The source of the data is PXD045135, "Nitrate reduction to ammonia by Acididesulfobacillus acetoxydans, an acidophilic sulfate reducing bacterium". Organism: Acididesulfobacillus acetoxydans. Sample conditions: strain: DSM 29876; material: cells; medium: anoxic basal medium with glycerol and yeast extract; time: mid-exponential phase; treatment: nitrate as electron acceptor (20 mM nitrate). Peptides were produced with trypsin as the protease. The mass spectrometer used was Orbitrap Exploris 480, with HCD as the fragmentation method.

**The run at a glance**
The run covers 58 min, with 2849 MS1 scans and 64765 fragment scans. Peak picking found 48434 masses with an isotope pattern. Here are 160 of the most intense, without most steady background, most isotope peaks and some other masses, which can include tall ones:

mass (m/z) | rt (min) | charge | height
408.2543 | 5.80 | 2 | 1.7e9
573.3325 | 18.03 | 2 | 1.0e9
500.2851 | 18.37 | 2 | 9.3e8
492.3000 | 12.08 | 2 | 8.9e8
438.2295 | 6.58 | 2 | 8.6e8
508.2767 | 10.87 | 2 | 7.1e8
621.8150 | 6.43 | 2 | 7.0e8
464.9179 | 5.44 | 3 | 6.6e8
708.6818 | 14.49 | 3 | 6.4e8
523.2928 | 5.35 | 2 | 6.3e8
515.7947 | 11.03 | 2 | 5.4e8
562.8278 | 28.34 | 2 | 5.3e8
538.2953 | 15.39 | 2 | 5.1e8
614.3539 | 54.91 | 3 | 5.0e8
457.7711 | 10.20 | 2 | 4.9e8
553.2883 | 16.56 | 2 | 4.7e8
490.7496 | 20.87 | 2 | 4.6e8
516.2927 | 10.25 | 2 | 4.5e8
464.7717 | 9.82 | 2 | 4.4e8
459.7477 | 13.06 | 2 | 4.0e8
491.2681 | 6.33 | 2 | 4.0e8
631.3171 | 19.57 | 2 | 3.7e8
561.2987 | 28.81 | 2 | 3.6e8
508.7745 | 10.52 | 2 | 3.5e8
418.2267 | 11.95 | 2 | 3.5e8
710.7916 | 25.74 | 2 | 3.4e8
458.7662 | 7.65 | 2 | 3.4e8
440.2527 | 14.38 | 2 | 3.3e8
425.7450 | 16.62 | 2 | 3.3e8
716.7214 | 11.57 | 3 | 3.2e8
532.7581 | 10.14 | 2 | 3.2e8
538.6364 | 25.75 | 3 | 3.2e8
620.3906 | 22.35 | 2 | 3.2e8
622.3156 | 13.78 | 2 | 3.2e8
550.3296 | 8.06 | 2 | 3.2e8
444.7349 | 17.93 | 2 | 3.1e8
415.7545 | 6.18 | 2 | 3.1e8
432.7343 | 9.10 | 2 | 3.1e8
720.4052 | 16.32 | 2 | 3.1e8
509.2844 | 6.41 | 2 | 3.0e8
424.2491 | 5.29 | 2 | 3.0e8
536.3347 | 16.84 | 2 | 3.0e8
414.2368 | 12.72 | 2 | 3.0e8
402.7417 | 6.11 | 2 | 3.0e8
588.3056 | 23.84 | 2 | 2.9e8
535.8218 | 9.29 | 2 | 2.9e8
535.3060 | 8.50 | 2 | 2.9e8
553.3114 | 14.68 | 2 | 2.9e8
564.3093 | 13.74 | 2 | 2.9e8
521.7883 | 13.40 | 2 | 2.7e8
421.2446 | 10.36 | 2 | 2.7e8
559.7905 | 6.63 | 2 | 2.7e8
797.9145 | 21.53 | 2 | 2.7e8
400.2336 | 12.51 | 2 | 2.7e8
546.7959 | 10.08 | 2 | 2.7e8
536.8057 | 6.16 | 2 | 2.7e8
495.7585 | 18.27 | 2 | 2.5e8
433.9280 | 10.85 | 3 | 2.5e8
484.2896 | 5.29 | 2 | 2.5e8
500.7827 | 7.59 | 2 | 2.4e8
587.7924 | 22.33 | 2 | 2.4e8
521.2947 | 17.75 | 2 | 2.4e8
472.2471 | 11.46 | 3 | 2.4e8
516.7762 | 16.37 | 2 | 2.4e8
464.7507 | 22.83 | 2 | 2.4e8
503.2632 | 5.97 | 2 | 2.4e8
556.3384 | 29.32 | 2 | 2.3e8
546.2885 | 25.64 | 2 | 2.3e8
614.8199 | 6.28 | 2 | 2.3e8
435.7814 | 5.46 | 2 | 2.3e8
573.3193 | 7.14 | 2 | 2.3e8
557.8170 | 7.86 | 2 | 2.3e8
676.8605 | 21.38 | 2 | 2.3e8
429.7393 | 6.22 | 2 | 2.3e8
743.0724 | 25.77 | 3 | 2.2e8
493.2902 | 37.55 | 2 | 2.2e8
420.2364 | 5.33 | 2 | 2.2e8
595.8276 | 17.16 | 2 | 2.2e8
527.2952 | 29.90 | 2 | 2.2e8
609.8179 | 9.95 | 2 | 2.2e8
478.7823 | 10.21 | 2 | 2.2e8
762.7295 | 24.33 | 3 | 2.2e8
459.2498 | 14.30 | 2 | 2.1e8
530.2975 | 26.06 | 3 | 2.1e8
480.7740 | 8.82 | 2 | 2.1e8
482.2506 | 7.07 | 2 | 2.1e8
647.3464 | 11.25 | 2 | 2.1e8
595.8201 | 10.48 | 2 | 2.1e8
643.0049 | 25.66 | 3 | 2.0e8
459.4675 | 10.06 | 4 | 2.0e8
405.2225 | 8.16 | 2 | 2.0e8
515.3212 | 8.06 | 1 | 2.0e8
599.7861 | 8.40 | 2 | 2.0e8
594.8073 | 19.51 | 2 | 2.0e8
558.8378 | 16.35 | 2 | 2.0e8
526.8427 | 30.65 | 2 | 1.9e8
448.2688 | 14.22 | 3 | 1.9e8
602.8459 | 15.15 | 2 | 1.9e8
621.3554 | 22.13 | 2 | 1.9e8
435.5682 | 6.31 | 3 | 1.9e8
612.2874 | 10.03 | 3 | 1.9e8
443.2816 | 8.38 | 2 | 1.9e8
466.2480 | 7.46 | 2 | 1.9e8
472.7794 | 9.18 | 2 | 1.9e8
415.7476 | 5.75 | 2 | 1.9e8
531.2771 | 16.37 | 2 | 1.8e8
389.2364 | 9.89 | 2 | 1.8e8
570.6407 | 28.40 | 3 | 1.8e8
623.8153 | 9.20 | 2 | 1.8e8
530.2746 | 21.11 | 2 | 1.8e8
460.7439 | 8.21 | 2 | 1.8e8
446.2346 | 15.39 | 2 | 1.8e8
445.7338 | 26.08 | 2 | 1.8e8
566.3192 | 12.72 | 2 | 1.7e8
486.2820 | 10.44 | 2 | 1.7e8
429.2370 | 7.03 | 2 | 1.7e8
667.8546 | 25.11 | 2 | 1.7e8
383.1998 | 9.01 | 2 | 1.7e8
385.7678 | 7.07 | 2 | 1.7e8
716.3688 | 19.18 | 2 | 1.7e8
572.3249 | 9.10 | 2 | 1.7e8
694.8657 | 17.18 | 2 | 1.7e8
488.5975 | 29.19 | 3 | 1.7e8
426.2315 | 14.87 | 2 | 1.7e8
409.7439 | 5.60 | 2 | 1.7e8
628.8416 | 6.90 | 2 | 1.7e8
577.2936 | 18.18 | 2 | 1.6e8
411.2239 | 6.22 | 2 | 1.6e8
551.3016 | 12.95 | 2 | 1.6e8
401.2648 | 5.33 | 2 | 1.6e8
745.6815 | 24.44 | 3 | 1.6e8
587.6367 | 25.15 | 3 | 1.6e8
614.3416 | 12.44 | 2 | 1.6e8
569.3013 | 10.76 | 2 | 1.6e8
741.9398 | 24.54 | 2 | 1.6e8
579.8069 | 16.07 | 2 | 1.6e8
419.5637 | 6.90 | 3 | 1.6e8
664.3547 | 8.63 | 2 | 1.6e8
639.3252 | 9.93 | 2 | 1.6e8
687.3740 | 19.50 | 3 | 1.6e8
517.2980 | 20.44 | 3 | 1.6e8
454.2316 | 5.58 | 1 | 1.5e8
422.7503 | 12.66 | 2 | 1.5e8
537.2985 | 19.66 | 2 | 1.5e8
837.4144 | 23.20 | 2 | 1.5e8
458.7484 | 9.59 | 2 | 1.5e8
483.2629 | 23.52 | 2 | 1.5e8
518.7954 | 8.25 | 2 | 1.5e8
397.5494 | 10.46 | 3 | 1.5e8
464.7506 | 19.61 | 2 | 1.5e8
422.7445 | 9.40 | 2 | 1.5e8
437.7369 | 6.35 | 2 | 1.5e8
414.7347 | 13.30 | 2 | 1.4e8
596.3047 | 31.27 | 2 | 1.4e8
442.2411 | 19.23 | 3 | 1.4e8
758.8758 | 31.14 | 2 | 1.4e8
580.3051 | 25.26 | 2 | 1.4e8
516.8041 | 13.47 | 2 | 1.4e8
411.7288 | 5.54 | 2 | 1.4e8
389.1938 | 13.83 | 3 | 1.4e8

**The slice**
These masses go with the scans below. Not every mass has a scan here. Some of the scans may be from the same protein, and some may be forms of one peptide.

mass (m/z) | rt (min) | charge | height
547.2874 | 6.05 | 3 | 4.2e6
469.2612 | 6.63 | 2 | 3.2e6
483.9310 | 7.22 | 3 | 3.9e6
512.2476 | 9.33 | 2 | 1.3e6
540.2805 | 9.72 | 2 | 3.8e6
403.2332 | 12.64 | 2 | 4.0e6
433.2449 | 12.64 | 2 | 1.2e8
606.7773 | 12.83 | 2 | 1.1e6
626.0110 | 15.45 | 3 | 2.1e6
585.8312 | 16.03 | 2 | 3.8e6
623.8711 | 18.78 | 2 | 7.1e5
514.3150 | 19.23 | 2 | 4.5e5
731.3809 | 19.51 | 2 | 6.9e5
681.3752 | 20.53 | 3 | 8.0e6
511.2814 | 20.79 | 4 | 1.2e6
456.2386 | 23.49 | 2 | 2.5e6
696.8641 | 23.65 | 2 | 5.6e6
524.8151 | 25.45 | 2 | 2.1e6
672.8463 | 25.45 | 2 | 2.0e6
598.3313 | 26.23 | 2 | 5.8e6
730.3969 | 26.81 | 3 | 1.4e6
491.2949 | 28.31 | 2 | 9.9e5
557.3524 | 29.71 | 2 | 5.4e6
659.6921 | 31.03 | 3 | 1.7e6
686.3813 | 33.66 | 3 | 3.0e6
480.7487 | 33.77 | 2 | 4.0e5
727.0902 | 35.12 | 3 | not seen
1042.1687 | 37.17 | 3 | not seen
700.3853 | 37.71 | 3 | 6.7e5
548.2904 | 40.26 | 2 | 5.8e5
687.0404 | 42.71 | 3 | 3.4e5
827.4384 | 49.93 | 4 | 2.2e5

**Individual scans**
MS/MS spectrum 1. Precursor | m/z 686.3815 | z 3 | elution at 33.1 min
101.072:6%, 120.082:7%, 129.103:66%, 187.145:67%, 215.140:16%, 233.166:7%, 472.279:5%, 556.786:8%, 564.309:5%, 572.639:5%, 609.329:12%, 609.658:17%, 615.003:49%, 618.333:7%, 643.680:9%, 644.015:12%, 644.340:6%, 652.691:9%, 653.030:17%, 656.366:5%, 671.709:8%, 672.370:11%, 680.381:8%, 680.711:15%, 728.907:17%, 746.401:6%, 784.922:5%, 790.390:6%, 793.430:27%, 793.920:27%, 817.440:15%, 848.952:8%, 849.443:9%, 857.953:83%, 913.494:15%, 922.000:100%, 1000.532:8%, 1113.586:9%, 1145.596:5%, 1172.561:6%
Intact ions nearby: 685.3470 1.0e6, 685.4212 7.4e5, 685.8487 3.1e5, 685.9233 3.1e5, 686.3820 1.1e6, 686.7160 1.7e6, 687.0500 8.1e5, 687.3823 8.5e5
Fragment ions:
y4	618.33
y5 +Q	746.40
y6 +A	817.44
y10^2+	672.37
y11^2+ +I	728.91
y12^2+ +E	793.43
y13^2+ +E	857.95
y14^2+ +K	922.00
y14^3+	615.00
b2 +TL	215.14
b4 +KE	472.28
b9^2+	564.31
b11^2+ +IA	656.37
y1-18	129.10
y7-17	913.49
y12-17^2+	784.92
y13-18^2+	848.95
y13-17^2+	849.44
a2	187.15
precursor-18^3+	680.38
precursor-17^3+	680.71
imm. Q	101.07
Potential peptides:
1. TLKEEIRQEIAQWREK [0.99]
Source protein: Bifunctional protein FolD (folD, A0A8S0WGR9)

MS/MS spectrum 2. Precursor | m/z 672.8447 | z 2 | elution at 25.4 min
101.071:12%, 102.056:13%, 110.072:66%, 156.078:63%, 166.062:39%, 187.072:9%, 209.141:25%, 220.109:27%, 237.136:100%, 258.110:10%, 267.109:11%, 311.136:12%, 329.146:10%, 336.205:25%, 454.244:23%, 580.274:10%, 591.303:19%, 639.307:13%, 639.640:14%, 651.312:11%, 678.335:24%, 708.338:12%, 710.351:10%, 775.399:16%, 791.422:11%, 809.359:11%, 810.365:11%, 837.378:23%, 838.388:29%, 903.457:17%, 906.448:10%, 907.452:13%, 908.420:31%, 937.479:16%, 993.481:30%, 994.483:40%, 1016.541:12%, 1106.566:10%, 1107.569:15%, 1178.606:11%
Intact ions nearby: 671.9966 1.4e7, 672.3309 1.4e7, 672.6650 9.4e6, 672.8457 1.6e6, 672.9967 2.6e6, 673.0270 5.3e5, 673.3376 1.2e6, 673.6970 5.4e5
Fragment ions:
y7	775.40
y8 +Q	903.46
y9 +L	1016.54
b3 +EAQ	329.15
b3-18	311.14
a1	102.06
imm. Q	101.07
Potential peptides:
1. EAQLQDALDSVR [0.90]
Source protein: Homoserine dehydrogenase (DEACI_0775, A0A8S0WYT0)
Another precursor seems to contribute: VHVDEAGEALSDISHGIQH, 3+, precursor 672.00. Ions: y1 156.08, b2 237.14, b3 336.21, y4 454.24, b5 580.27, y5 591.30, b6 651.31, y6 678.34, y7 791.42, b8 837.38, y8 906.45, y9 993.48, y10 1106.57

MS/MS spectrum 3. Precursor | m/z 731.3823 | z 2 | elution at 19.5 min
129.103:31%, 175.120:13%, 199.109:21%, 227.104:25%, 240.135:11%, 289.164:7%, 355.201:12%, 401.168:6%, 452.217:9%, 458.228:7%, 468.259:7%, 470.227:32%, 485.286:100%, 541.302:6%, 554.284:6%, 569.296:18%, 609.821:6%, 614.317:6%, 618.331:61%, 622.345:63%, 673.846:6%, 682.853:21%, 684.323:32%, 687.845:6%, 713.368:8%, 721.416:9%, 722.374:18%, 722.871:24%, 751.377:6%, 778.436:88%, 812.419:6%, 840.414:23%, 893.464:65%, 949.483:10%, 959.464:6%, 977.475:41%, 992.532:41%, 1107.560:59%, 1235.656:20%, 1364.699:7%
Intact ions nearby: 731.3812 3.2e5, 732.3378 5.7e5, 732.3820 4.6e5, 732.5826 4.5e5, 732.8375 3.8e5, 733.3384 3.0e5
Fragment ions:
y1 +R	175.12
y2 +N	289.16
y4 +PV	485.29
y5 +H	622.35
y6 +V	721.42
y7 +G	778.44
y8 +D	893.46
y9 +V	992.53
y10 +D	1107.56
y10^2+	554.28
y11 +K	1235.66
y11^2+	618.33
y12 +E	1364.70
y12^2+	682.85
b2 +PE	227.10
b3 +K	355.20
b4 +D	470.23
b5 +V	569.30
b6 +D	684.32
b8 +GV	840.41
b9 +H	977.48
y4-17	468.26
y11-17^2+	609.82
y12-18^2+	673.85
b4-18	452.22
b9-18	959.46
a2	199.11
a5	541.30
a8	812.42
a9	949.48
precursor-18^2+	722.37
precursor-17^2+	722.87
KDVD internal	458.23
Potential peptides:
1. PEKDVDGVHPVNR [0.99]
Source protein: Bifunctional protein FolD (folD, A0A8S0WGR9)

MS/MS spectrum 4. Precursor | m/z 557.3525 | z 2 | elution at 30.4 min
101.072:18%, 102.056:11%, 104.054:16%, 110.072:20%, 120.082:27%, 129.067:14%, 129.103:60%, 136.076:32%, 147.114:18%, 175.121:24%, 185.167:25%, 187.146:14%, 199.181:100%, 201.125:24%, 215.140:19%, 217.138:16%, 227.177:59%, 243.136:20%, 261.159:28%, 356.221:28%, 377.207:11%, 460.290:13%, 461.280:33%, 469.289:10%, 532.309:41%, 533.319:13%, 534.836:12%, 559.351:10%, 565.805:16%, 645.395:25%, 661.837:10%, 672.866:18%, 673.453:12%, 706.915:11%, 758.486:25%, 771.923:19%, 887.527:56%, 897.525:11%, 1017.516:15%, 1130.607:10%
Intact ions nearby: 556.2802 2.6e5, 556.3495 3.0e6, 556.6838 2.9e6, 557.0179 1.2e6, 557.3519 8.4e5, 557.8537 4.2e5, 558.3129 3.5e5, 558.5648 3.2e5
Fragment ions:
y1 +K	147.11
y2 +N	261.16
y4 +TV	461.28
y5 +A	532.31
y6 +L	645.40
y7 +L	758.49
y8 +E	887.53
b2 +LL	227.18
b3 +E	356.22
y1-18	129.10
a2	199.18
TV internal	201.13
LE-28 internal	215.14
LE internal	243.14
imm. E	102.06
Potential peptides:
1. LLELLATVNK [0.99]
Source protein: Helicase SWF/SNF-related protein (DEACI_1878, A0A8S0Y2V0)

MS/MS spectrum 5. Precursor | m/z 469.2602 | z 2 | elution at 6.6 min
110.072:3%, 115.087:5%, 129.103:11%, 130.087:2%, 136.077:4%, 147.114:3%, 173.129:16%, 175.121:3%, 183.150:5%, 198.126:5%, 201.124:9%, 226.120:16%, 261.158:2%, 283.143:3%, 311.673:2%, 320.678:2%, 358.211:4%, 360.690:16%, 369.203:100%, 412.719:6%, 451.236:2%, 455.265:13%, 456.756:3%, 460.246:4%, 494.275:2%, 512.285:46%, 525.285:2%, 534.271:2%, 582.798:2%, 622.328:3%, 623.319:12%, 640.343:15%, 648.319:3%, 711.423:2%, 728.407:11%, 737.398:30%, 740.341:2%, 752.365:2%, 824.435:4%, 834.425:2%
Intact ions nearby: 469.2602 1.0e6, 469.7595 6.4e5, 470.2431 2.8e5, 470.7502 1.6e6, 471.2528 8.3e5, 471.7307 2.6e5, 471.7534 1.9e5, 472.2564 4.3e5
Fragment ions:
y1 +K	147.11
y3 +GG	261.16
y4 +P	358.21
y5 +P	455.27
y6 +G	512.29
y7 +Q	640.34
y7^2+	320.68
y8 +P	737.40
y8^2+	369.20
y9 +S	824.44
y9^2+	412.72
b2 +LS	201.12
y1-18	129.10
y1-17	130.09
y7-17	623.32
y8-17^2+	360.69
a2	173.13
PQ-28 internal	198.13
PQ internal	226.12
PQG internal	283.14
PQGPPG internal	534.27
Potential peptides:
1. LSPQGPPGGK [0.99]
Source protein: Conserved protein (DEACI_0900, A0A8S0W217)

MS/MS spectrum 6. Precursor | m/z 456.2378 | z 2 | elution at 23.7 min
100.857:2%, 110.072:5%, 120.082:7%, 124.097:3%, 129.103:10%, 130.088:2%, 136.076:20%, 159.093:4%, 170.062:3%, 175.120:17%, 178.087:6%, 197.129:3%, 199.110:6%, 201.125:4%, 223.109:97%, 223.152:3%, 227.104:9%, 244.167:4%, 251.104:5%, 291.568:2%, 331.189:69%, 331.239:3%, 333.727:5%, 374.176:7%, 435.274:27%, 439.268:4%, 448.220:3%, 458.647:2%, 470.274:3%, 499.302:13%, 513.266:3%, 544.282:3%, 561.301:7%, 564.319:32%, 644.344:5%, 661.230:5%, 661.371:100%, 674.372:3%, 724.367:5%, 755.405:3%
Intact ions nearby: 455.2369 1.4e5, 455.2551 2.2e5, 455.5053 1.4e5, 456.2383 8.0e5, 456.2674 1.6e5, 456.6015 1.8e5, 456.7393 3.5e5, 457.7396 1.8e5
Fragment ions:
y1 +R	175.12
y3 +FL	435.27
y4 +E	564.32
y5 +P	661.37
y5^2+	331.19
b2 +SY	251.10
y5-17	644.34
a2	223.11
PE-28 internal	199.11
PE internal	227.10
PEF internal	374.18
imm. F	120.08
imm. Y	136.08
Potential peptides:
1. SYPEFLR [0.98]
Source protein: Chemotaxis receptor methyltransferase CheR, N-terminal (DEACI_4018, A0A8S0Y4S7)

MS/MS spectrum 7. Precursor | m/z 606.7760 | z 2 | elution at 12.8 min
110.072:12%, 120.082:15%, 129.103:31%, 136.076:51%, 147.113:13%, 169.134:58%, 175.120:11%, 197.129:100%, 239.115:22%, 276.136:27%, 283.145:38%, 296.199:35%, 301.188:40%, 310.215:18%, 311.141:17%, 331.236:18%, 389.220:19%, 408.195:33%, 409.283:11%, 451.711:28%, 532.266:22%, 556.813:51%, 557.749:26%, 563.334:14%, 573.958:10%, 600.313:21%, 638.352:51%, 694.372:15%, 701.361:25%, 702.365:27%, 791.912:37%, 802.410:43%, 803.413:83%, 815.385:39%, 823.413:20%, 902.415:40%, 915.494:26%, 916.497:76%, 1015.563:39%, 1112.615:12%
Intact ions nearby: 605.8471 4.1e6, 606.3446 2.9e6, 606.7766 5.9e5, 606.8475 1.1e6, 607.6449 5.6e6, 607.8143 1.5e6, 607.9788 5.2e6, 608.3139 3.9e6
Fragment ions:
y1 +R	175.12
y4 +HGY	532.27
y7 +PAD	815.39
y7^2+	408.20
y8 +S	902.42
y8^2+	451.71
b2 +YF	311.14
a2	283.15
imm. H	110.07
imm. F	120.08
imm. Y	136.08
Potential peptides:
1. YFSPADHGYR [0.90]
Source protein: Chemotaxis receptor methyltransferase CheR, N-terminal (DEACI_4018, A0A8S0Y4S7)
Another precursor seems to contribute: VPVITTGAGNPGK, 2+, precursor 605.85. Ions: y1 147.11, b2 197.13, b3 296.20, y3 301.19, b4 409.28, y7 600.31, y8 701.36, y9 802.41, y10 915.49

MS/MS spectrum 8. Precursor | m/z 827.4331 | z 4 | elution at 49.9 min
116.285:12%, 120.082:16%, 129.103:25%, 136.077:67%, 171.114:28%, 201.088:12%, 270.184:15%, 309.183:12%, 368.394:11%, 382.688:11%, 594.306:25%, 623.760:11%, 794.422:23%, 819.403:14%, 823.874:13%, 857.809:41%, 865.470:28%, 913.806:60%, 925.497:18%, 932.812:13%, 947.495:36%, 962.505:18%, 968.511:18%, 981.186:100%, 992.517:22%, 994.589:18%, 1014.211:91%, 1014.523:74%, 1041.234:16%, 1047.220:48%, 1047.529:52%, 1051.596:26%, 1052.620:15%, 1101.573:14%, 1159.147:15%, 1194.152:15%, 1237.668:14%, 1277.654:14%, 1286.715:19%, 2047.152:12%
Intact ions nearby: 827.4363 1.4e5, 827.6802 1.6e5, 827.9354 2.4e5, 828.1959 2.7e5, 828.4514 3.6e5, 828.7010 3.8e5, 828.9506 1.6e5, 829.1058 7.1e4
Fragment ions:
y5	594.31
y7 +SL	794.42
y8 +A	865.47
y20^2+	1051.60
y23^2+ +ADV	1194.15
y24^2+ +S	1237.67
y25^3+ +P	857.81
b2 +LG	171.11
imm. F	120.08
imm. Y	136.08
Potential peptides:
1. LGYAESDPSADVDGLDAARKLAILASLAFNSR [0.90]
Source protein: Homoserine dehydrogenase (DEACI_0775, A0A8S0WYT0)

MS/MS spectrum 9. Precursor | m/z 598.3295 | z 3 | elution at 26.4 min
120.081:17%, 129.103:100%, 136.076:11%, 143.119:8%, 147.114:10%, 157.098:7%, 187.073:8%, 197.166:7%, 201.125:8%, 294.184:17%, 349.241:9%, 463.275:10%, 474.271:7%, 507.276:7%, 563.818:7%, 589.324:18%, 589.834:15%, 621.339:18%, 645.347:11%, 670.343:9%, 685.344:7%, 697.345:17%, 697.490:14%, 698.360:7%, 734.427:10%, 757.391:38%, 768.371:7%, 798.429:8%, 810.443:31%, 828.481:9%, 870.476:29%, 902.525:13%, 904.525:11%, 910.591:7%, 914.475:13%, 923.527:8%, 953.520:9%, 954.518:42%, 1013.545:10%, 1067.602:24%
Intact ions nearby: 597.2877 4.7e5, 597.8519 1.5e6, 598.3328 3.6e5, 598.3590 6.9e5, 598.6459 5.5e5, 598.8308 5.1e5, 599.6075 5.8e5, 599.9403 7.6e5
Fragment ions:
y1 +K	147.11
y7	757.39
y8 +L	870.48
b7	810.44
b8 +L	923.53
y1-18	129.10
a2	201.13
Potential peptides:
1. DLKPENLLLSTDGHLK [0.90]
Source protein: non-specific serine/threonine protein kinase (DEACI_2354, A0A8S0XXF4)
Another precursor seems to contribute: QYGLIFAGAQK, 2+, precursor 598.33. Ions: y5 474.27, y6 621.34, y7 734.43, y10 1067.60

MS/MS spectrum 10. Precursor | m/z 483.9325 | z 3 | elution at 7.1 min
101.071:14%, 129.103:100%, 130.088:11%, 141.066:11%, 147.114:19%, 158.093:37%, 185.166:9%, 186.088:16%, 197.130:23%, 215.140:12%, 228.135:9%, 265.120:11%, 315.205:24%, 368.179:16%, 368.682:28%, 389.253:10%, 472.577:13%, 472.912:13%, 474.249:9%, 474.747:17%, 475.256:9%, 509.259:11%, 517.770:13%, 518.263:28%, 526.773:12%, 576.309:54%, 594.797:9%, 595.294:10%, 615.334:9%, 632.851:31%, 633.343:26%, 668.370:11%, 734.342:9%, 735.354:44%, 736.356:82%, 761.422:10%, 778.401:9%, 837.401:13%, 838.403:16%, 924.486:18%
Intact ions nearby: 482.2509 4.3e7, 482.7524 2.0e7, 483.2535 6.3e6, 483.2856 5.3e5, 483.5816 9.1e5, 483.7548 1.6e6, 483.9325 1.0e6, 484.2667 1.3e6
Fragment ions:
y1 +K	147.11
y3 +NK	389.25
y6 +KED	761.42
y7 +Y	924.49
y8^2+ +Q	526.77
y9^2+ +V	576.31
y10^2+ +L	632.85
y11^2+ +A	668.37
b2 +NA	186.09
y1-18	129.10
y1-17	130.09
y8-18^2+	517.77
y8-17^2+	518.26
a2	158.09
imm. Q	101.07
Potential peptides:
1. NALVQYKEDNKK [0.99]
Source protein: Helicase SWF/SNF-related protein (DEACI_1878, A0A8S0Y2V0)

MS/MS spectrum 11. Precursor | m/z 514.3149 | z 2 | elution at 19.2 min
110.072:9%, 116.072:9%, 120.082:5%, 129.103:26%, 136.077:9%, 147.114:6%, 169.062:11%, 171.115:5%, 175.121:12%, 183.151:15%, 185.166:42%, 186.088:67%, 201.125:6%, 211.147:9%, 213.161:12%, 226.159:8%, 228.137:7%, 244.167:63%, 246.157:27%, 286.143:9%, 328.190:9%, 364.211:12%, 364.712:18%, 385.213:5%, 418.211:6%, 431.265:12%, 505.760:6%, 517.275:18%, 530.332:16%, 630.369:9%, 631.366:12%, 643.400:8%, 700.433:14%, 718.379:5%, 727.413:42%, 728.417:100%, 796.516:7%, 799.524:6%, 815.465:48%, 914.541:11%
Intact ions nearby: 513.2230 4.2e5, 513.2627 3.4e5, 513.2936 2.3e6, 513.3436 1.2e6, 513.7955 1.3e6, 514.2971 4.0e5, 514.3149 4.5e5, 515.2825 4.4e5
Fragment ions:
y1 +K	147.11
y4 +GNL	431.27
y5 +V	530.33
y7 +AV	700.43
y8 +D	815.47
y9 +V	914.54
b2 +IV	213.16
b3 +D	328.19
y1-18	129.10
a2	185.17
VDA internal	286.14
VDAV internal	385.21
Potential peptides:
1. IVDAVVGNLK [0.99]
Source protein: Conserved protein (DEACI_0900, A0A8S0W217)

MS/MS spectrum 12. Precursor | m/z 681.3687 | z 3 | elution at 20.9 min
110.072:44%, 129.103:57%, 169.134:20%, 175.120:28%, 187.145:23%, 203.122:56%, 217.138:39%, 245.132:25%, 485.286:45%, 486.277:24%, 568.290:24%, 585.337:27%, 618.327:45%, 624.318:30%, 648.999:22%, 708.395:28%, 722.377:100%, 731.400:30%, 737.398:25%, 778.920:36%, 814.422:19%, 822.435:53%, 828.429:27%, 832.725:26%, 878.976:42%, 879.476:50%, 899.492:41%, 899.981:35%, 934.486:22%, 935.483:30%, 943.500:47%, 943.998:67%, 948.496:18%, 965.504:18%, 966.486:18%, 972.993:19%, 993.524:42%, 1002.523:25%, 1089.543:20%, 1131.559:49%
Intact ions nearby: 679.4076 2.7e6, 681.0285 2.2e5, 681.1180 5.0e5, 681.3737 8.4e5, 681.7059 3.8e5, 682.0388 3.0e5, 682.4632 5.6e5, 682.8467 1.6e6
Fragment ions:
y1 +R	175.12
y4 +PVN	485.29
y10	1089.54
y13^2+ +PEK	722.38
y14^2+ +L	778.92
y17^2+ +AAV	899.49
b2 +IM	245.13
b5 +AAV	486.28
b18^2+	934.49
b12-17^2+	624.32
a2	217.14
imm. H	110.07
Potential peptides:
1. IMAAVLPEKD[Dehydrated]VDGVHPVNR [0.15]
2. IMAAVLPEKDVD[Dehydrated]GVHPVNR [0.15]
3. IMAAVLPE[Dehydrated]KDVDGVHPVNR [0.10]
4. none of these [0.60]
Source protein: Bifunctional protein FolD (folD, A0A8S0WGR9), if the peptide is right

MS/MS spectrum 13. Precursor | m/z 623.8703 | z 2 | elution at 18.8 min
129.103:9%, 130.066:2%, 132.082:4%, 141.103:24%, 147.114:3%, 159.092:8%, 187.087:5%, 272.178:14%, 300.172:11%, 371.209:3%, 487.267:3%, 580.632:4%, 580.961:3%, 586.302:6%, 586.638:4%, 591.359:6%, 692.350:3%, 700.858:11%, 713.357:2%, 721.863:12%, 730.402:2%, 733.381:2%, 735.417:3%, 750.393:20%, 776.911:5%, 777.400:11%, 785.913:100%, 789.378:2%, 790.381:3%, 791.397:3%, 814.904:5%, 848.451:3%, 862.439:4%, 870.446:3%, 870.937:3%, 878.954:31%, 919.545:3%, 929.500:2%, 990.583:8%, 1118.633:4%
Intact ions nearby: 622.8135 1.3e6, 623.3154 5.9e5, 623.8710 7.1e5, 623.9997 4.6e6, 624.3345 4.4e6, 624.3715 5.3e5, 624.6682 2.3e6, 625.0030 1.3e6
Fragment ions:
y6	735.42
y8 +AL	919.55
y9 +A	990.58
y10 +Q	1118.63
Potential peptides:
1. KQAALYNALVR [0.90]
Source protein: Helicase SWF/SNF-related protein (DEACI_1878, A0A8S0Y2V0)
Another precursor seems to contribute: LWAVGREEAQSRPGWK, 3+, precursor 624.00. Ions: y1 147.11, b2 300.17, b3 371.21, y4 487.27, y6 730.40, y8 929.50

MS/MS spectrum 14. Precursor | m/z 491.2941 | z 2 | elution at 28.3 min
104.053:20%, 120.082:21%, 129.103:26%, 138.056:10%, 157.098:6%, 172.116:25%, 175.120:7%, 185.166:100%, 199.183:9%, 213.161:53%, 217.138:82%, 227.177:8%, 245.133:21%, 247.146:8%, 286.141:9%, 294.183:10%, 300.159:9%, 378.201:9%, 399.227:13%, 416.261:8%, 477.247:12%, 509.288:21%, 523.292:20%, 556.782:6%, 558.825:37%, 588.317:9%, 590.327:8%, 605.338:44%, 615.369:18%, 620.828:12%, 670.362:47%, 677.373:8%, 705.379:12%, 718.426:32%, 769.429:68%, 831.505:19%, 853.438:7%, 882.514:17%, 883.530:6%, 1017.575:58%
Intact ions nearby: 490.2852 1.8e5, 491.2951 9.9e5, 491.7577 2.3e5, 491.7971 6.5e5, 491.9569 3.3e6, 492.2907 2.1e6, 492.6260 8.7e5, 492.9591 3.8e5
Fragment ions:
y2 +FK	294.18
y4 +TQ	523.29
y5 +F	670.36
y6 +V	769.43
y7 +L	882.51
b2 +VL	213.16
y1-18	129.10
a2	185.17
imm. F	120.08
Potential peptides:
1. VLVFTQFK [0.99]
Source protein: Helicase SWF/SNF-related protein (DEACI_1878, A0A8S0Y2V0)
Another precursor seems to contribute: MIIVGELINSTRK, 3+, precursor 491.96. Ions: b2 245.13, y5 605.34, y6 718.43, y7 831.51, y9 1017.58

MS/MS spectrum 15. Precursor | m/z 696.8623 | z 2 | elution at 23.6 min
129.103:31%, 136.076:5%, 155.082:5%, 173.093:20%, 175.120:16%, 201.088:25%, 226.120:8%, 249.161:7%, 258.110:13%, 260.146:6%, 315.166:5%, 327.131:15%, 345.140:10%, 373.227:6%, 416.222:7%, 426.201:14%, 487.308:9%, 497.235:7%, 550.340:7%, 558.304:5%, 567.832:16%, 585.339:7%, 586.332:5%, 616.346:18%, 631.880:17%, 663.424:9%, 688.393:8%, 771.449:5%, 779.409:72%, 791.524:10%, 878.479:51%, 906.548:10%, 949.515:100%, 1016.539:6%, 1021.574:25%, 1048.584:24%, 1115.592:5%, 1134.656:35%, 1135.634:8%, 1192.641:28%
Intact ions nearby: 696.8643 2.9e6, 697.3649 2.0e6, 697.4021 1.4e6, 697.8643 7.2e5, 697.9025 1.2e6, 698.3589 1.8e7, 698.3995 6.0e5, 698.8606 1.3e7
Fragment ions:
y1 +R	175.12
y5	616.35
y6 +Y	779.41
y7 +V	878.48
y8 +A	949.52
y9 +V	1048.58
y11 +GS	1192.64
b2 +AE	201.09
b3 +G	258.11
b4 +S	345.14
b4-18	327.13
b5-18	426.20
b6-18	497.24
a2	173.09
GSVA internal	315.17
imm. Y	136.08
Potential peptides:
1. AEGSVAVYEQALR [0.99]
Source protein: Uncharacterized protein (DEACI_0150, A0A8S0WKQ0)
Another precursor seems to contribute: MKLDDKLYLVR, 2+, precursor 697.40. Ions: b2 260.15, b3 373.23, y4 550.34, y5 663.42, y7 906.55, y8 1021.57, y9 1134.66

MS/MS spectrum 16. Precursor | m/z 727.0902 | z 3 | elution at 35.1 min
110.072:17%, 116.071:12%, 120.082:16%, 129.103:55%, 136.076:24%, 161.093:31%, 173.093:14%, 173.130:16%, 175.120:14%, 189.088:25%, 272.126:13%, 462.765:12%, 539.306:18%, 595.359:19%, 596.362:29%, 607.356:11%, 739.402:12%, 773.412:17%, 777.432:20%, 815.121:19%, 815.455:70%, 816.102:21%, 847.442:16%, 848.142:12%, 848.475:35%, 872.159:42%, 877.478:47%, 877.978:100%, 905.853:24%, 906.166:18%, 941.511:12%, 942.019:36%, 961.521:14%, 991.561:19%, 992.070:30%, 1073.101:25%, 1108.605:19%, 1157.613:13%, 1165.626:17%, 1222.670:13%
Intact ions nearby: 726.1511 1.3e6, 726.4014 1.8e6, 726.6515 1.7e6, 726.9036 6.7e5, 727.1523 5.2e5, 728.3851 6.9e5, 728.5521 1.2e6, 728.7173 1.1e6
Fragment ions:
b6	607.36
y1-18	129.10
b8-17	815.46
b11-17	1157.61
imm. H	110.07
imm. F	120.08
Potential peptides:
1. GLVHSLPQLTQDIFIKEIK [0.60]
2. none of these [0.40]
Source protein: Conserved protein (DEACI_0900, A0A8S0W217), if the peptide is right

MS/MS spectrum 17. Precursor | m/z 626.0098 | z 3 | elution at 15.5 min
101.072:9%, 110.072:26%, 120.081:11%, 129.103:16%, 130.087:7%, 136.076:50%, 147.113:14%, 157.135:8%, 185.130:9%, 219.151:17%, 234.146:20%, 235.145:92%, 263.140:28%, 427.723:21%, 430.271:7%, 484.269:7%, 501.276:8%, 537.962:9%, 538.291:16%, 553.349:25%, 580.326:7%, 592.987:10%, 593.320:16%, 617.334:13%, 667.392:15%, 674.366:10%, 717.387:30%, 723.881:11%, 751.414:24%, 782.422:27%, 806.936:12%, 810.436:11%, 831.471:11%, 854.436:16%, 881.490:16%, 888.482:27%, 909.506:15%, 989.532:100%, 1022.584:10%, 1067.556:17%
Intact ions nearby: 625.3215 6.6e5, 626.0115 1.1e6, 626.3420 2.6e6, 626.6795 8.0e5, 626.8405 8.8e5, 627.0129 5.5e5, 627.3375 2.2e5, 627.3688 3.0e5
Fragment ions:
y1 +K	147.11
y2 +S	234.15
y4 +PV	430.27
y7 +GET	717.39
y8 +H	854.44
y8^2+	427.72
y9^2+ +L	484.27
y14^2+	751.41
y14^3+	501.28
y16^3+ +FQ	592.99
b7	810.44
b8 +V	909.51
b9 +L	1022.58
b10^2+ +H	580.33
b13^2+ +GET	723.88
y1-18	129.10
y1-17	130.09
y13-17^2+	674.37
y15-17^2+	806.94
a2	219.15
imm. Q	101.07
imm. H	110.07
imm. F	120.08
y16^3+ M+1	593.32
Potential peptides:
1. VFQHQGLVLHGETPVSK [0.99]
Source protein: Helicase SWF/SNF-related protein (DEACI_1878, A0A8S0Y2V0)
Another precursor seems to contribute: LAGEVDNPPLAR, 2+, precursor 626.35. Ions: b2 185.13, y5 553.35, y6 667.39, y7 782.42, y8 881.49, y10 1067.56

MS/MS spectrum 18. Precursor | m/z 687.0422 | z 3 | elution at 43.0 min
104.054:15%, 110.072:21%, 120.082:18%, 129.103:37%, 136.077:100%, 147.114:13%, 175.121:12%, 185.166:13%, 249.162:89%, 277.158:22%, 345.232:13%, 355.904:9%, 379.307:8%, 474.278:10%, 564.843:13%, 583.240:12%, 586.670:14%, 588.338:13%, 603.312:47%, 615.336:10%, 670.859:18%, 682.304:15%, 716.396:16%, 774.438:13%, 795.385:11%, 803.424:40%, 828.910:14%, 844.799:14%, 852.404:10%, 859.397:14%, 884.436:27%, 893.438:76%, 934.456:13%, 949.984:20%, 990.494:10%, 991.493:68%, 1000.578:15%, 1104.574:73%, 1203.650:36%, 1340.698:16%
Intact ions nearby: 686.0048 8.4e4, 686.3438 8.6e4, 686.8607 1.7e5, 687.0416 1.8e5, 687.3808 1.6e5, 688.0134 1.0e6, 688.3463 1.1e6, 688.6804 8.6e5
Fragment ions: no assignments
Potential peptides: unidentified
Seems to contain ions of: YLENMAHVLGMSLEELGR, 3+, precursor 688.01. Ions: y1 175.12, y5 603.31, y6 716.40, y7 803.42, y9 991.49, y10 1104.57, y12 1340.70

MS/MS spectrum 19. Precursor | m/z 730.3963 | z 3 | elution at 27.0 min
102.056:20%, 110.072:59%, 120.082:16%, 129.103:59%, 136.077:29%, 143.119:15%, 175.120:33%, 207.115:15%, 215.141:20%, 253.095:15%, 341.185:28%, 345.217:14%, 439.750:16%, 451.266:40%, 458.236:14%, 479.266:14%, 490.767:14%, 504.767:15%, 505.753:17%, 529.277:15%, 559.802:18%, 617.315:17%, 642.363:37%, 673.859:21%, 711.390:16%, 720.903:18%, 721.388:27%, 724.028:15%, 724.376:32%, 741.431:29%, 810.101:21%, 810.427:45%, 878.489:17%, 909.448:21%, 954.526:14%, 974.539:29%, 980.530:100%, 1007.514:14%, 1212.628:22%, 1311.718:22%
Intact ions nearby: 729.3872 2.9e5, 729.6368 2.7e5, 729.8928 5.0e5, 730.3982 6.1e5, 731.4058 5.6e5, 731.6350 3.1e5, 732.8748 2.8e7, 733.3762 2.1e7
Fragment ions:
y1 +R	175.12
y4 +GPE	458.24
y5 +A	529.28
y6 +L	642.36
y7 +V	741.43
y8 +H	878.49
y8^2+	439.75
b11	1212.63
imm. E	102.06
imm. H	110.07
Potential peptides:
1. IRLNESGAIEEVHVLAGPER [0.90]
Source protein: Uncharacterized protein (DEACI_0150, A0A8S0WKQ0)

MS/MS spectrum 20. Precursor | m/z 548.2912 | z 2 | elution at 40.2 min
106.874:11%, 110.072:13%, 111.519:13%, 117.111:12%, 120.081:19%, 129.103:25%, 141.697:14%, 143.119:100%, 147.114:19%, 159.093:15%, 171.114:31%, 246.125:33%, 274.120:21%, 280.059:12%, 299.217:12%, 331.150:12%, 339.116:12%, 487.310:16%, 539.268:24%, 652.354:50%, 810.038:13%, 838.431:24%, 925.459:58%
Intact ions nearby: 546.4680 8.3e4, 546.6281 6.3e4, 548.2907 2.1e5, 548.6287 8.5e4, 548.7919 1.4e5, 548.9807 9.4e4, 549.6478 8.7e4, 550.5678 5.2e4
Fragment ions:
y1 +K	147.11
y4 +NFM	539.27
y5 +L	652.35
y6 +W	838.43
y7 +S	925.46
b2 +GL	171.11
y1-18	129.10
a2	143.12
SW-28 internal	246.13
SW internal	274.12
imm. F	120.08
imm. W	159.09
Potential peptides:
1. GLSWLNFMK [0.99]
Source protein: Helicase SWF/SNF-related protein (DEACI_1878, A0A8S0Y2V0)

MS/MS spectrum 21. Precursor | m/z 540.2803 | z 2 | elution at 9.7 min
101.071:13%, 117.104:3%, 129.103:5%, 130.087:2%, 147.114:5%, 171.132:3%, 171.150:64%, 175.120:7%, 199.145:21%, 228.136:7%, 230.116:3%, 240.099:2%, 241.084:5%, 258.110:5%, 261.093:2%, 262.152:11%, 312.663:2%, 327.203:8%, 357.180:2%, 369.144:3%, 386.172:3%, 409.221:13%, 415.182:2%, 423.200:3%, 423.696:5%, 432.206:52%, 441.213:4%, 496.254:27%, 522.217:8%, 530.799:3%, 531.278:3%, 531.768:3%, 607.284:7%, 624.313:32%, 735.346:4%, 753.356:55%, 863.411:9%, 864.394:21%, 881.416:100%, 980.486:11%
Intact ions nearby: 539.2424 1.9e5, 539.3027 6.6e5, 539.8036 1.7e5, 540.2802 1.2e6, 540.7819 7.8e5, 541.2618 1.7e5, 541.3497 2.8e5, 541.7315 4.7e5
Fragment ions:
y1 +R	175.12
y2 +S	262.15
y3 +F	409.22
y4 +S	496.25
y5 +Q	624.31
y5^2+	312.66
y6 +E	753.36
y7 +Q	881.42
y7^2+	441.21
y8 +V	980.49
b2 +VV	199.15
b3 +Q	327.20
y5-17	607.28
y6-18	735.35
y7-18	863.41
y7-17	864.39
y7-18^2+	432.21
a2	171.15
precursor-18^2+	531.28
precursor-17^2+	531.77
VQ internal	228.14
QE-28 internal	230.12
QE-18 internal	240.10
QE internal	258.11
VQE internal	357.18
QEQ internal	386.17
imm. Q	101.07
Potential peptides:
1. VVQEQSFSR [0.99]
Source protein: HTH-type transcriptional regulator CysL (DEACI_1740, A0A8S0Y3Z1)

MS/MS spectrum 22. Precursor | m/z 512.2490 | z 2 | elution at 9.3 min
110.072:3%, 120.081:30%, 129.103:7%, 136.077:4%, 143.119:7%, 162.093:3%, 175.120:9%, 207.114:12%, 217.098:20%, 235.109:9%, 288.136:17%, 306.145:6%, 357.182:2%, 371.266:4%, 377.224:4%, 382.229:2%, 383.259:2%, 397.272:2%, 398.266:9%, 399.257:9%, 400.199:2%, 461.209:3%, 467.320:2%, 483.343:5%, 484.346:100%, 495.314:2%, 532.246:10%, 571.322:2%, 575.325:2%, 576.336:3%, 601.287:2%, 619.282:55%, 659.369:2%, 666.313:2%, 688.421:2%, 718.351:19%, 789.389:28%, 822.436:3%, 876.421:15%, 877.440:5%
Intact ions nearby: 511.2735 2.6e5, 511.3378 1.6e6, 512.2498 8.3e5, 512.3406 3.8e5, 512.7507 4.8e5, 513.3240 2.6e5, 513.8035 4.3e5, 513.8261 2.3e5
Fragment ions:
y1 +R	175.12
y4 +NGD	461.21
y5 +A	532.25
y6 +S	619.28
y7 +V	718.35
y8 +A	789.39
y9 +S	876.42
b2 +FS	235.11
b3 +A	306.15
b2-18	217.10
b3-18	288.14
a2	207.11
imm. F	120.08
Potential peptides:
1. FSAVSANGDR [0.99]
Source protein: Conserved protein (DEACI_0900, A0A8S0W217)

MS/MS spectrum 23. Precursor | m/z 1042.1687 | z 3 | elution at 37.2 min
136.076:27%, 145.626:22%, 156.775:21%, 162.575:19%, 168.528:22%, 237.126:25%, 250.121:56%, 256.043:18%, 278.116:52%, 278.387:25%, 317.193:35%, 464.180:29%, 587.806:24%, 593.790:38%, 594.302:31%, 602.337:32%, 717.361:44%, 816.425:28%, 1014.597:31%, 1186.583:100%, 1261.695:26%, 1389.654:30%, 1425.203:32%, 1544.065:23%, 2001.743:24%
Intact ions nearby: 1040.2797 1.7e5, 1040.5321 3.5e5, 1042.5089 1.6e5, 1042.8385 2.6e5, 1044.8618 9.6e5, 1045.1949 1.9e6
Fragment ions:
y3 +AAR	317.19
y6 +GLD	602.34
y7 +D	717.36
y8 +V	816.43
y12	1186.58
y12^2+	593.79
b2 +NY	278.12
b4 +AD	464.18
a2	250.12
imm. Y	136.08
Potential peptides:
1. NYADVLAEAQKLGYAESDPSADVDGLDAAR [0.60]
2. none of these [0.40]
Source protein: Homoserine dehydrogenase (DEACI_0775, A0A8S0WYT0), if the peptide is right

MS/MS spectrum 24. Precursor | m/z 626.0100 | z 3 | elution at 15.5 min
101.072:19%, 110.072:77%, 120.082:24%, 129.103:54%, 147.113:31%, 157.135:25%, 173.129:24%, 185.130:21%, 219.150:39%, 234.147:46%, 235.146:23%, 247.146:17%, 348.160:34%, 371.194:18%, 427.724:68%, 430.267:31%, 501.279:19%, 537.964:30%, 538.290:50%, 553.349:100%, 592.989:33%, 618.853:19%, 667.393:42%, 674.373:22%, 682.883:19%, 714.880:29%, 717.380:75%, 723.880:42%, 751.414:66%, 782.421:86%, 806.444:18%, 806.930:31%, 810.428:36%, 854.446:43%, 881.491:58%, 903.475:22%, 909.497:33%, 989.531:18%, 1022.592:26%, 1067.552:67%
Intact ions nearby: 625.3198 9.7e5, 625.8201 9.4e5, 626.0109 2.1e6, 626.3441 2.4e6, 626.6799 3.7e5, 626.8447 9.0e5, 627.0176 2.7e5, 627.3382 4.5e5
Same precursor as scan 17 and at about the same time. Recurring here: scan 17's y2, y4, y7, y8, y8^2+, y14^2+, y14^3+ and y16^3+.
Fragment ions:
y1 +K	147.11
y2 +S	234.15
y4 +PV	430.27
y7 +GET	717.38
y8 +H	854.45
y8^2+	427.72
y12^2+	618.85
y13^2+ +Q	682.88
y14^2+ +H	751.41
y14^3+	501.28
y16^3+ +FQ	592.99
b2 +VF	247.15
b7	810.43
b8 +V	909.50
b9 +L	1022.59
b13^2+	723.88
y1-18	129.10
y13-17^2+	674.37
y15-18^2+	806.44
y15-17^2+	806.93
b13-18^2+	714.88
a2	219.15
imm. Q	101.07
imm. H	110.07
imm. F	120.08
Potential peptides:
1. VFQHQGLVLHGETPVSK [0.99]
Source protein: Helicase SWF/SNF-related protein (DEACI_1878, A0A8S0Y2V0)
Another precursor seems to contribute: LAGEVDNPPLAR, 2+, precursor 626.35. Ions: b2 185.13, b4 371.19, y5 553.35, y6 667.39, y7 782.42, y8 881.49, y10 1067.55

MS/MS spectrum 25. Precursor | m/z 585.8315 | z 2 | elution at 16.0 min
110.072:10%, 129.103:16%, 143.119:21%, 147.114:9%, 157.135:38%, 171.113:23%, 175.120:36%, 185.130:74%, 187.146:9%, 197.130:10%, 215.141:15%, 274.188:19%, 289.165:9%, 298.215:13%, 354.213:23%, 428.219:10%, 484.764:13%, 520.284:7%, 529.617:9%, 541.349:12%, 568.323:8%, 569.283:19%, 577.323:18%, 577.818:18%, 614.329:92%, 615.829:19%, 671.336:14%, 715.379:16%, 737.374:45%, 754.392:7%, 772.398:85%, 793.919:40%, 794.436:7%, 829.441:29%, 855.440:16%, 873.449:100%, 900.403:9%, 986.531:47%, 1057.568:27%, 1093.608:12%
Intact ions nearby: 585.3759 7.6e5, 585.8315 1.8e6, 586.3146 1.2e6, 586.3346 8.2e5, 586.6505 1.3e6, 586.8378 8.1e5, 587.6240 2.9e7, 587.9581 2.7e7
Fragment ions:
y1 +R	175.12
y2 +N	289.17
y5 +PVE	614.33
y6 +T	715.38
y7 +G	772.40
y8 +T	873.45
y9 +L	986.53
y10 +A	1057.57
b2 +IA	185.13
b3 +L	298.22
y7-18	754.39
y8-18	855.44
y8-18^2+	428.22
y9-18^2+	484.76
y10-18^2+	520.28
a2	157.14
precursor-17^2+	577.32
LT-28 internal	187.15
PV internal	197.13
LT internal	215.14
Potential peptides:
1. IALTGTPVENR [0.99]
Source protein: Helicase SWF/SNF-related protein (DEACI_1878, A0A8S0Y2V0)

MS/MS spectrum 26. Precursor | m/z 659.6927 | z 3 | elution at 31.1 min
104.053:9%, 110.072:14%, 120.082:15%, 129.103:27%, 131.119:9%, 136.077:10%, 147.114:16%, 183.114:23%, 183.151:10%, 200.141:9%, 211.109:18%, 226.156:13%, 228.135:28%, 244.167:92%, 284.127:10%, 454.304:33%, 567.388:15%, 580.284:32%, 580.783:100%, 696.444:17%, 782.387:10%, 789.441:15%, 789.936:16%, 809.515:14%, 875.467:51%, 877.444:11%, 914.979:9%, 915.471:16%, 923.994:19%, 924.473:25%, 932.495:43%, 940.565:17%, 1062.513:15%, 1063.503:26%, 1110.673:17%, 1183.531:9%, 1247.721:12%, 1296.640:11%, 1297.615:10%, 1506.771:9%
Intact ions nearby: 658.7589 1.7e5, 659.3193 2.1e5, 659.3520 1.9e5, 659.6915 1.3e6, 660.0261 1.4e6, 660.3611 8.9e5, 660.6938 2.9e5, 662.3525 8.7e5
Fragment ions:
y1 +K	147.11
y2 +P	244.17
y4 +PL	454.30
y5 +L	567.39
y7 +IE	809.52
y8 +M	940.57
y10 +GI	1110.67
y11 +H	1247.72
y14^2+ +TQT	789.44
y16^2+ +GD	875.47
y17^2+ +N	932.50
b2 +LN	228.14
y1-18	129.10
y2-18	226.16
b2-17	211.11
a2	200.14
imm. M	104.05
imm. H	110.07
y14^2+ M+1	789.94
Potential peptides:
1. LNGDTQTHGIMIELPLPK [0.99]
Source protein: Bifunctional protein FolD (folD, A0A8S0WGR9)

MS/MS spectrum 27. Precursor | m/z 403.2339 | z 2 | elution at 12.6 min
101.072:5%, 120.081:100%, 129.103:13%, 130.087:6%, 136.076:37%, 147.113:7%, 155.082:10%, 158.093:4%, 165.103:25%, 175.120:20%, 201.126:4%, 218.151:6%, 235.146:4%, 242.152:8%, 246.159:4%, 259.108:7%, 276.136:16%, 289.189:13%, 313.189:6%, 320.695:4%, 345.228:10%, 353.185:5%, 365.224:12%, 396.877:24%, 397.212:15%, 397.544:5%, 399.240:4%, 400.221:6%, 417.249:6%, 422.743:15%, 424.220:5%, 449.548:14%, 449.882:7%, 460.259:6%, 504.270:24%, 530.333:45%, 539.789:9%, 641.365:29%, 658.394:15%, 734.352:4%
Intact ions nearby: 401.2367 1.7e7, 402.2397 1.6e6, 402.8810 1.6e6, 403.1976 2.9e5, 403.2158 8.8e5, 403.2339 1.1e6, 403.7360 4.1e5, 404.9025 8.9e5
Fragment ions:
y1 +K	147.11
y2 +A	218.15
y3 +A	289.19
y4 +Q	417.25
y5 +L	530.33
y6 +Q	658.39
b2 +FQ	276.14
y1-18	129.10
y1-17	130.09
y2-17	201.13
y4-18	399.24
y4-17	400.22
y6-17	641.37
b2-17	259.11
QL internal	242.15
LQA internal	313.19
imm. Q	101.07
imm. F	120.08
Potential peptides:
1. FQLQAAK [0.99]
Source protein: Helicase SWF/SNF-related protein (DEACI_1878, A0A8S0Y2V0)

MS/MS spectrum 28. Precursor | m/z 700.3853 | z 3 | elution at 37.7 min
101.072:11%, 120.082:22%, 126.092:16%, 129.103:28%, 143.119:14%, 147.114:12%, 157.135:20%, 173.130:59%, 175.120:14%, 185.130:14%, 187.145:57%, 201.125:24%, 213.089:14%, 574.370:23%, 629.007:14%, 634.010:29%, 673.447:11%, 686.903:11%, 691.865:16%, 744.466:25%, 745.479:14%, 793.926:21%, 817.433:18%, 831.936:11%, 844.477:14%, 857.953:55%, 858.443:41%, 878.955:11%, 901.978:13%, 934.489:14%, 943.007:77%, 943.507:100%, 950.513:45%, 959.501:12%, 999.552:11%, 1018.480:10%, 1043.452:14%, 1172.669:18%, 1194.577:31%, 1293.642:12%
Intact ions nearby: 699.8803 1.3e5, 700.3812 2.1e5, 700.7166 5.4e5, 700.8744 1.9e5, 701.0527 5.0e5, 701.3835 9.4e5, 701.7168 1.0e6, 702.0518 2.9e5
Relative to scan 1, the neutral mass is about 42.01 Da heavier. The peaks in common include scan 1's y6 and y13^2+. Shifted by that mass, divided by the ion's charge: that scan's y14^2+ to 943.01, y14^3+ to 629.01.
Fragment ions:
y1 +K	147.11
y6	817.43
y13^2+	857.95
y14^2+ +K[Acetyl]	943.01
y14^3+	629.01
y15^2+ +L	999.55
y1-18	129.10
y14-17^2+	934.49
a2	187.15
imm. Q	101.07
imm. K(ac)-17	126.09
imm. K(ac)	143.12
y14^2+ M+1	943.51
Potential peptides:
1. TLK[Acetyl]EEIRQEIAQWREK [0.90]
Source protein: Bifunctional protein FolD (folD, A0A8S0WGR9)

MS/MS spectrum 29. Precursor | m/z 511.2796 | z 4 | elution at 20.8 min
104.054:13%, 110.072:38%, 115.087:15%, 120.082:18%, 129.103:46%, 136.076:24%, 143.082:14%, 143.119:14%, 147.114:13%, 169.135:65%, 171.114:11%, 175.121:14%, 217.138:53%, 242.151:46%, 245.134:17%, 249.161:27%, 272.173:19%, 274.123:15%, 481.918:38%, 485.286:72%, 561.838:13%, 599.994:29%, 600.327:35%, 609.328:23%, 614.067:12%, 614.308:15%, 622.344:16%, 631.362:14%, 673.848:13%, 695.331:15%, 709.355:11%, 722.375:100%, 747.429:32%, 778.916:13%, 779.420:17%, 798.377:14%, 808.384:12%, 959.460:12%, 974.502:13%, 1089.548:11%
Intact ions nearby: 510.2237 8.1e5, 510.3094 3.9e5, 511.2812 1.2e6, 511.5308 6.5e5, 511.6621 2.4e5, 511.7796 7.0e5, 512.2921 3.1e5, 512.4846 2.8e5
Fragment ions:
y1 +R	175.12
y4 +PVN	485.29
y5 +H	622.34
y10	1089.55
y11^2+ +K	609.33
y12^2+ +E	673.85
y13^2+ +P	722.38
y13^3+	481.92
y14^2+ +L	778.92
y17^3+ +AAV	599.99
b2 +IM	245.13
b15^2+	779.42
y11-18^2+	600.33
a2	217.14
AA-28 internal	115.09
AA internal	143.08
AV-28 internal	143.12
AV internal	171.11
AAV internal	242.15
MAA internal	274.12
imm. M	104.05
imm. H	110.07
Potential peptides:
1. IMAAVLPEKDVD[Dehydrated]GVHPVNR [0.45]
2. IMAAVLPEKD[Dehydrated]VDGVHPVNR [0.45]
3. none of these [0.10]
Source protein: Bifunctional protein FolD (folD, A0A8S0WGR9)

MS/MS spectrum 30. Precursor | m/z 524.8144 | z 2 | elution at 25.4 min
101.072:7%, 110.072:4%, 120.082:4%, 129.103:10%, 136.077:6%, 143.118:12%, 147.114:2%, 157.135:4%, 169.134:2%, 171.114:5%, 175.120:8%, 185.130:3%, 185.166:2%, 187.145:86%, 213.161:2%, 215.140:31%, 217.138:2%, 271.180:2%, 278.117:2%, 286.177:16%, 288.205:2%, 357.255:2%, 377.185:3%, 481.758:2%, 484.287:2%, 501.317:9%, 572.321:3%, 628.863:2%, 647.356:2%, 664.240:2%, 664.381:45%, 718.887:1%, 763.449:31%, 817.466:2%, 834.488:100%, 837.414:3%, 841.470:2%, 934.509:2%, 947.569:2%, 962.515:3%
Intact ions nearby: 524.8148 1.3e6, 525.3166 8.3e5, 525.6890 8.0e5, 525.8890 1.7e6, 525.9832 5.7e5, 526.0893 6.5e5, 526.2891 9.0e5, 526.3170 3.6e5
Fragment ions:
y1 +R	175.12
y2 +I	288.21
y4 +NV	501.32
y5 +Y	664.38
y6 +V	763.45
y7 +A	834.49
y8 +L	947.57
b2 +TL	215.14
b3 +A	286.18
y2-17	271.18
y4-17	484.29
y5-17	647.36
y7-17	817.47
a2	187.15
AV-28 internal	143.12
LA-28 internal	157.14
AV internal	171.11
LA internal	185.13
VI-28 internal	185.17
VI internal	213.16
YN internal	278.12
VYN internal	377.19
imm. Y	136.08
Potential peptides:
1. TLAVYNVIR [0.99]
Source protein: Homoserine dehydrogenase (DEACI_0775, A0A8S0WYT0)

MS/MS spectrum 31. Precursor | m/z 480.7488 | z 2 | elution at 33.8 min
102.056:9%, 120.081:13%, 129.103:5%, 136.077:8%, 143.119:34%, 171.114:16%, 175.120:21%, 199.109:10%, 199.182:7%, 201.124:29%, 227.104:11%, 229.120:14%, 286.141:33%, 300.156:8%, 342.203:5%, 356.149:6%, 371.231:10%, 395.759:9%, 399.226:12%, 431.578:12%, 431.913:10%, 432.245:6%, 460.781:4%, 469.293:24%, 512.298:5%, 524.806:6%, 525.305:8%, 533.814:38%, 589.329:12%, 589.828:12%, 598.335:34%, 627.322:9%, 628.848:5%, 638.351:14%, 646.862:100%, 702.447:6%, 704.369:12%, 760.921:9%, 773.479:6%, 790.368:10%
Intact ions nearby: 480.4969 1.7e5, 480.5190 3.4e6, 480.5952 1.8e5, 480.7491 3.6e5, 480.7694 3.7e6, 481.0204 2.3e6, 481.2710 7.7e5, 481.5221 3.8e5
Fragment ions:
y5	627.32
y6 +Y	790.37
b2 +GL	171.11
y1-18	129.10
a2	143.12
imm. F	120.08
imm. Y	136.08
Potential peptides:
1. GLYDAFFK [0.90]
Source protein: Chemotaxis receptor methyltransferase CheR, N-terminal (DEACI_4018, A0A8S0Y4S7)

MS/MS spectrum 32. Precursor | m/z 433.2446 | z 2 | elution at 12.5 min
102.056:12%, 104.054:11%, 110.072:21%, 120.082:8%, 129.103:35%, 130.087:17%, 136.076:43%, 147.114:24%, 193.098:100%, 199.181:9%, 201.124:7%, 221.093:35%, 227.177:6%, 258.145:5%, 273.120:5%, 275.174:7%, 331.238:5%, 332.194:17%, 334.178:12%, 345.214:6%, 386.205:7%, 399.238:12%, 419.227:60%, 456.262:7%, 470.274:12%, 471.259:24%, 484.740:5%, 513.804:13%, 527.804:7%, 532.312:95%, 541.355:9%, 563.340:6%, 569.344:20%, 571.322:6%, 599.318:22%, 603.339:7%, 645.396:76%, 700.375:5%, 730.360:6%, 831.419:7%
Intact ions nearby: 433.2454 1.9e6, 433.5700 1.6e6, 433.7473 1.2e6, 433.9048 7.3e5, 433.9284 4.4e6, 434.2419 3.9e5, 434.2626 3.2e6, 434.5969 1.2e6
Fragment ions:
y1 +K	147.11
y2 +Q	275.17
y3 +G	332.19
y4 +S	419.23
y5 +L	532.31
y6 +I	645.40
b2 +GY	221.09
b3 +I	334.18
y1-18	129.10
y1-17	130.09
y2-17	258.15
a2	193.10
IL-28 internal	199.18
LS internal	201.12
IL internal	227.18
SGQ internal	273.12
LSGQ internal	386.21
imm. Y	136.08
Potential peptides:
1. GYILSGQK [0.99]
Source protein: Bifunctional protein FolD (folD, A0A8S0WGR9)
Another precursor seems to contribute: RLEAEMTHLAK, 3+, precursor 433.57. Ions: y3 331.24, b3 399.24, b4 470.27, y5 569.34, b5 599.32, b6 730.36

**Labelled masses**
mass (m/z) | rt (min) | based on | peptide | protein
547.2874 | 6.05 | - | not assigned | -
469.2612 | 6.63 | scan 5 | LSPQGPPGGK | Conserved protein (A0A8S0W217)
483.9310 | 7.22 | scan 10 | NALVQYKEDNKK | Helicase SWF/SNF-related protein (A0A8S0Y2V0)
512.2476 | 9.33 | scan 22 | FSAVSANGDR | Conserved protein (A0A8S0W217)
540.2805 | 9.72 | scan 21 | VVQEQSFSR | HTH-type transcriptional regulator CysL (A0A8S0Y3Z1)
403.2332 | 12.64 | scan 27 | FQLQAAK | Helicase SWF/SNF-related protein (A0A8S0Y2V0)
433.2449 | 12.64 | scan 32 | GYILSGQK | folD
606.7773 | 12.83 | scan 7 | YFSPADHGYR | Chemotaxis receptor methyltransferase CheR, N-terminal (A0A8S0Y4S7)
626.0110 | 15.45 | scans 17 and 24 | VFQHQGLVLHGETPVSK | Helicase SWF/SNF-related protein (A0A8S0Y2V0)
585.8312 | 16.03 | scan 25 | IALTGTPVENR | Helicase SWF/SNF-related protein (A0A8S0Y2V0)
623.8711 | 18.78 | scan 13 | KQAALYNALVR | Helicase SWF/SNF-related protein (A0A8S0Y2V0)
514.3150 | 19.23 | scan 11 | IVDAVVGNLK | Conserved protein (A0A8S0W217)
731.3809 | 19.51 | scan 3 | PEKDVDGVHPVNR | folD
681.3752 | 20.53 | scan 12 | IMAAVLPEKD[Dehydrated]VDGVHPVNR (only a guess) | folD, if the peptide is right
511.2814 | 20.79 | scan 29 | IMAAVLPEKDVD[Dehydrated]GVHPVNR (site uncertain) | folD
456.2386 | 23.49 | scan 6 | SYPEFLR | Chemotaxis receptor methyltransferase CheR, N-terminal (A0A8S0Y4S7)
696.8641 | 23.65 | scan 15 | AEGSVAVYEQALR | Uncharacterized protein (A0A8S0WKQ0)
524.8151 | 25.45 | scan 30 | TLAVYNVIR | Homoserine dehydrogenase (A0A8S0WYT0)
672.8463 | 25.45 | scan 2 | EAQLQDALDSVR | Homoserine dehydrogenase (A0A8S0WYT0)
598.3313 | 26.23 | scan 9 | DLKPENLLLSTDGHLK | non-specific serine/threonine protein kinase (A0A8S0XXF4)
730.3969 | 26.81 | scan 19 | IRLNESGAIEEVHVLAGPER | Uncharacterized protein (A0A8S0WKQ0)
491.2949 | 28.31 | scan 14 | VLVFTQFK | Helicase SWF/SNF-related protein (A0A8S0Y2V0)
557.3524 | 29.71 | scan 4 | LLELLATVNK | Helicase SWF/SNF-related protein (A0A8S0Y2V0)
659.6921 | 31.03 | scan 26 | LNGDTQTHGIMIELPLPK | folD
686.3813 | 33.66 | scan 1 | TLKEEIRQEIAQWREK | folD
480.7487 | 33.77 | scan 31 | GLYDAFFK | Chemotaxis receptor methyltransferase CheR, N-terminal (A0A8S0Y4S7)
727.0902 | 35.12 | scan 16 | GLVHSLPQLTQDIFIKEIK (uncertain) | Conserved protein (A0A8S0W217), if the peptide is right
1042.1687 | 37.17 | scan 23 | NYADVLAEAQKLGYAESDPSADVDGLDAAR (uncertain) | Homoserine dehydrogenase (A0A8S0WYT0), if the peptide is right
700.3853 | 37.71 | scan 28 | TLK[Acetyl]EEIRQEIAQWREK | folD
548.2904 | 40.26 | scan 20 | GLSWLNFMK | Helicase SWF/SNF-related protein (A0A8S0Y2V0)
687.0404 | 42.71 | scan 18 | not assigned | -
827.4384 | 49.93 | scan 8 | LGYAESDPSADVDGLDAARKLAILASLAFNSR | Homoserine dehydrogenase (A0A8S0WYT0)

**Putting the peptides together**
- Scans 1, 3, 26, 28, 29 and 32: 5 peptides of Bifunctional protein FolD (folD, A0A8S0WGR9). These scans cover residues 13-28, 84-101 and 108-134 of its 284 residues. Scan 12 may belong here too.
- Scans 2, 8 and 30: 3 peptides of Homoserine dehydrogenase (DEACI_0775, A0A8S0WYT0). These scans cover residues 185-216, 400-411 and 416-424 of its 429 residues. Scan 23 may belong here too.
- Scans 4, 10, 13, 14, 17, 20, 24, 25 and 27: 8 peptides of Helicase SWF/SNF-related protein (DEACI_1878, A0A8S0Y2V0). These scans cover residues 200-221, 369-375, 427-435, 576-586, 662-672, 739-746 and 759-775 of its 892 residues.
- Scans 5, 11 and 22: 3 peptides of Conserved protein (DEACI_0900, A0A8S0W217). These scans cover residues 150-159 and 356-375 of its 412 residues. Scan 16 may belong here too.
- Scans 6, 7 and 31: 3 peptides of Chemotaxis receptor methyltransferase CheR, N-terminal (DEACI_4018, A0A8S0Y4S7). These scans cover residues 56-62, 69-76 and 175-184 of its 271 residues.
- Scans 15 and 19: 2 peptides of Uncharacterized protein (DEACI_0150, A0A8S0WKQ0). These scans cover residues 2-14 and 24-43 of its 214 residues.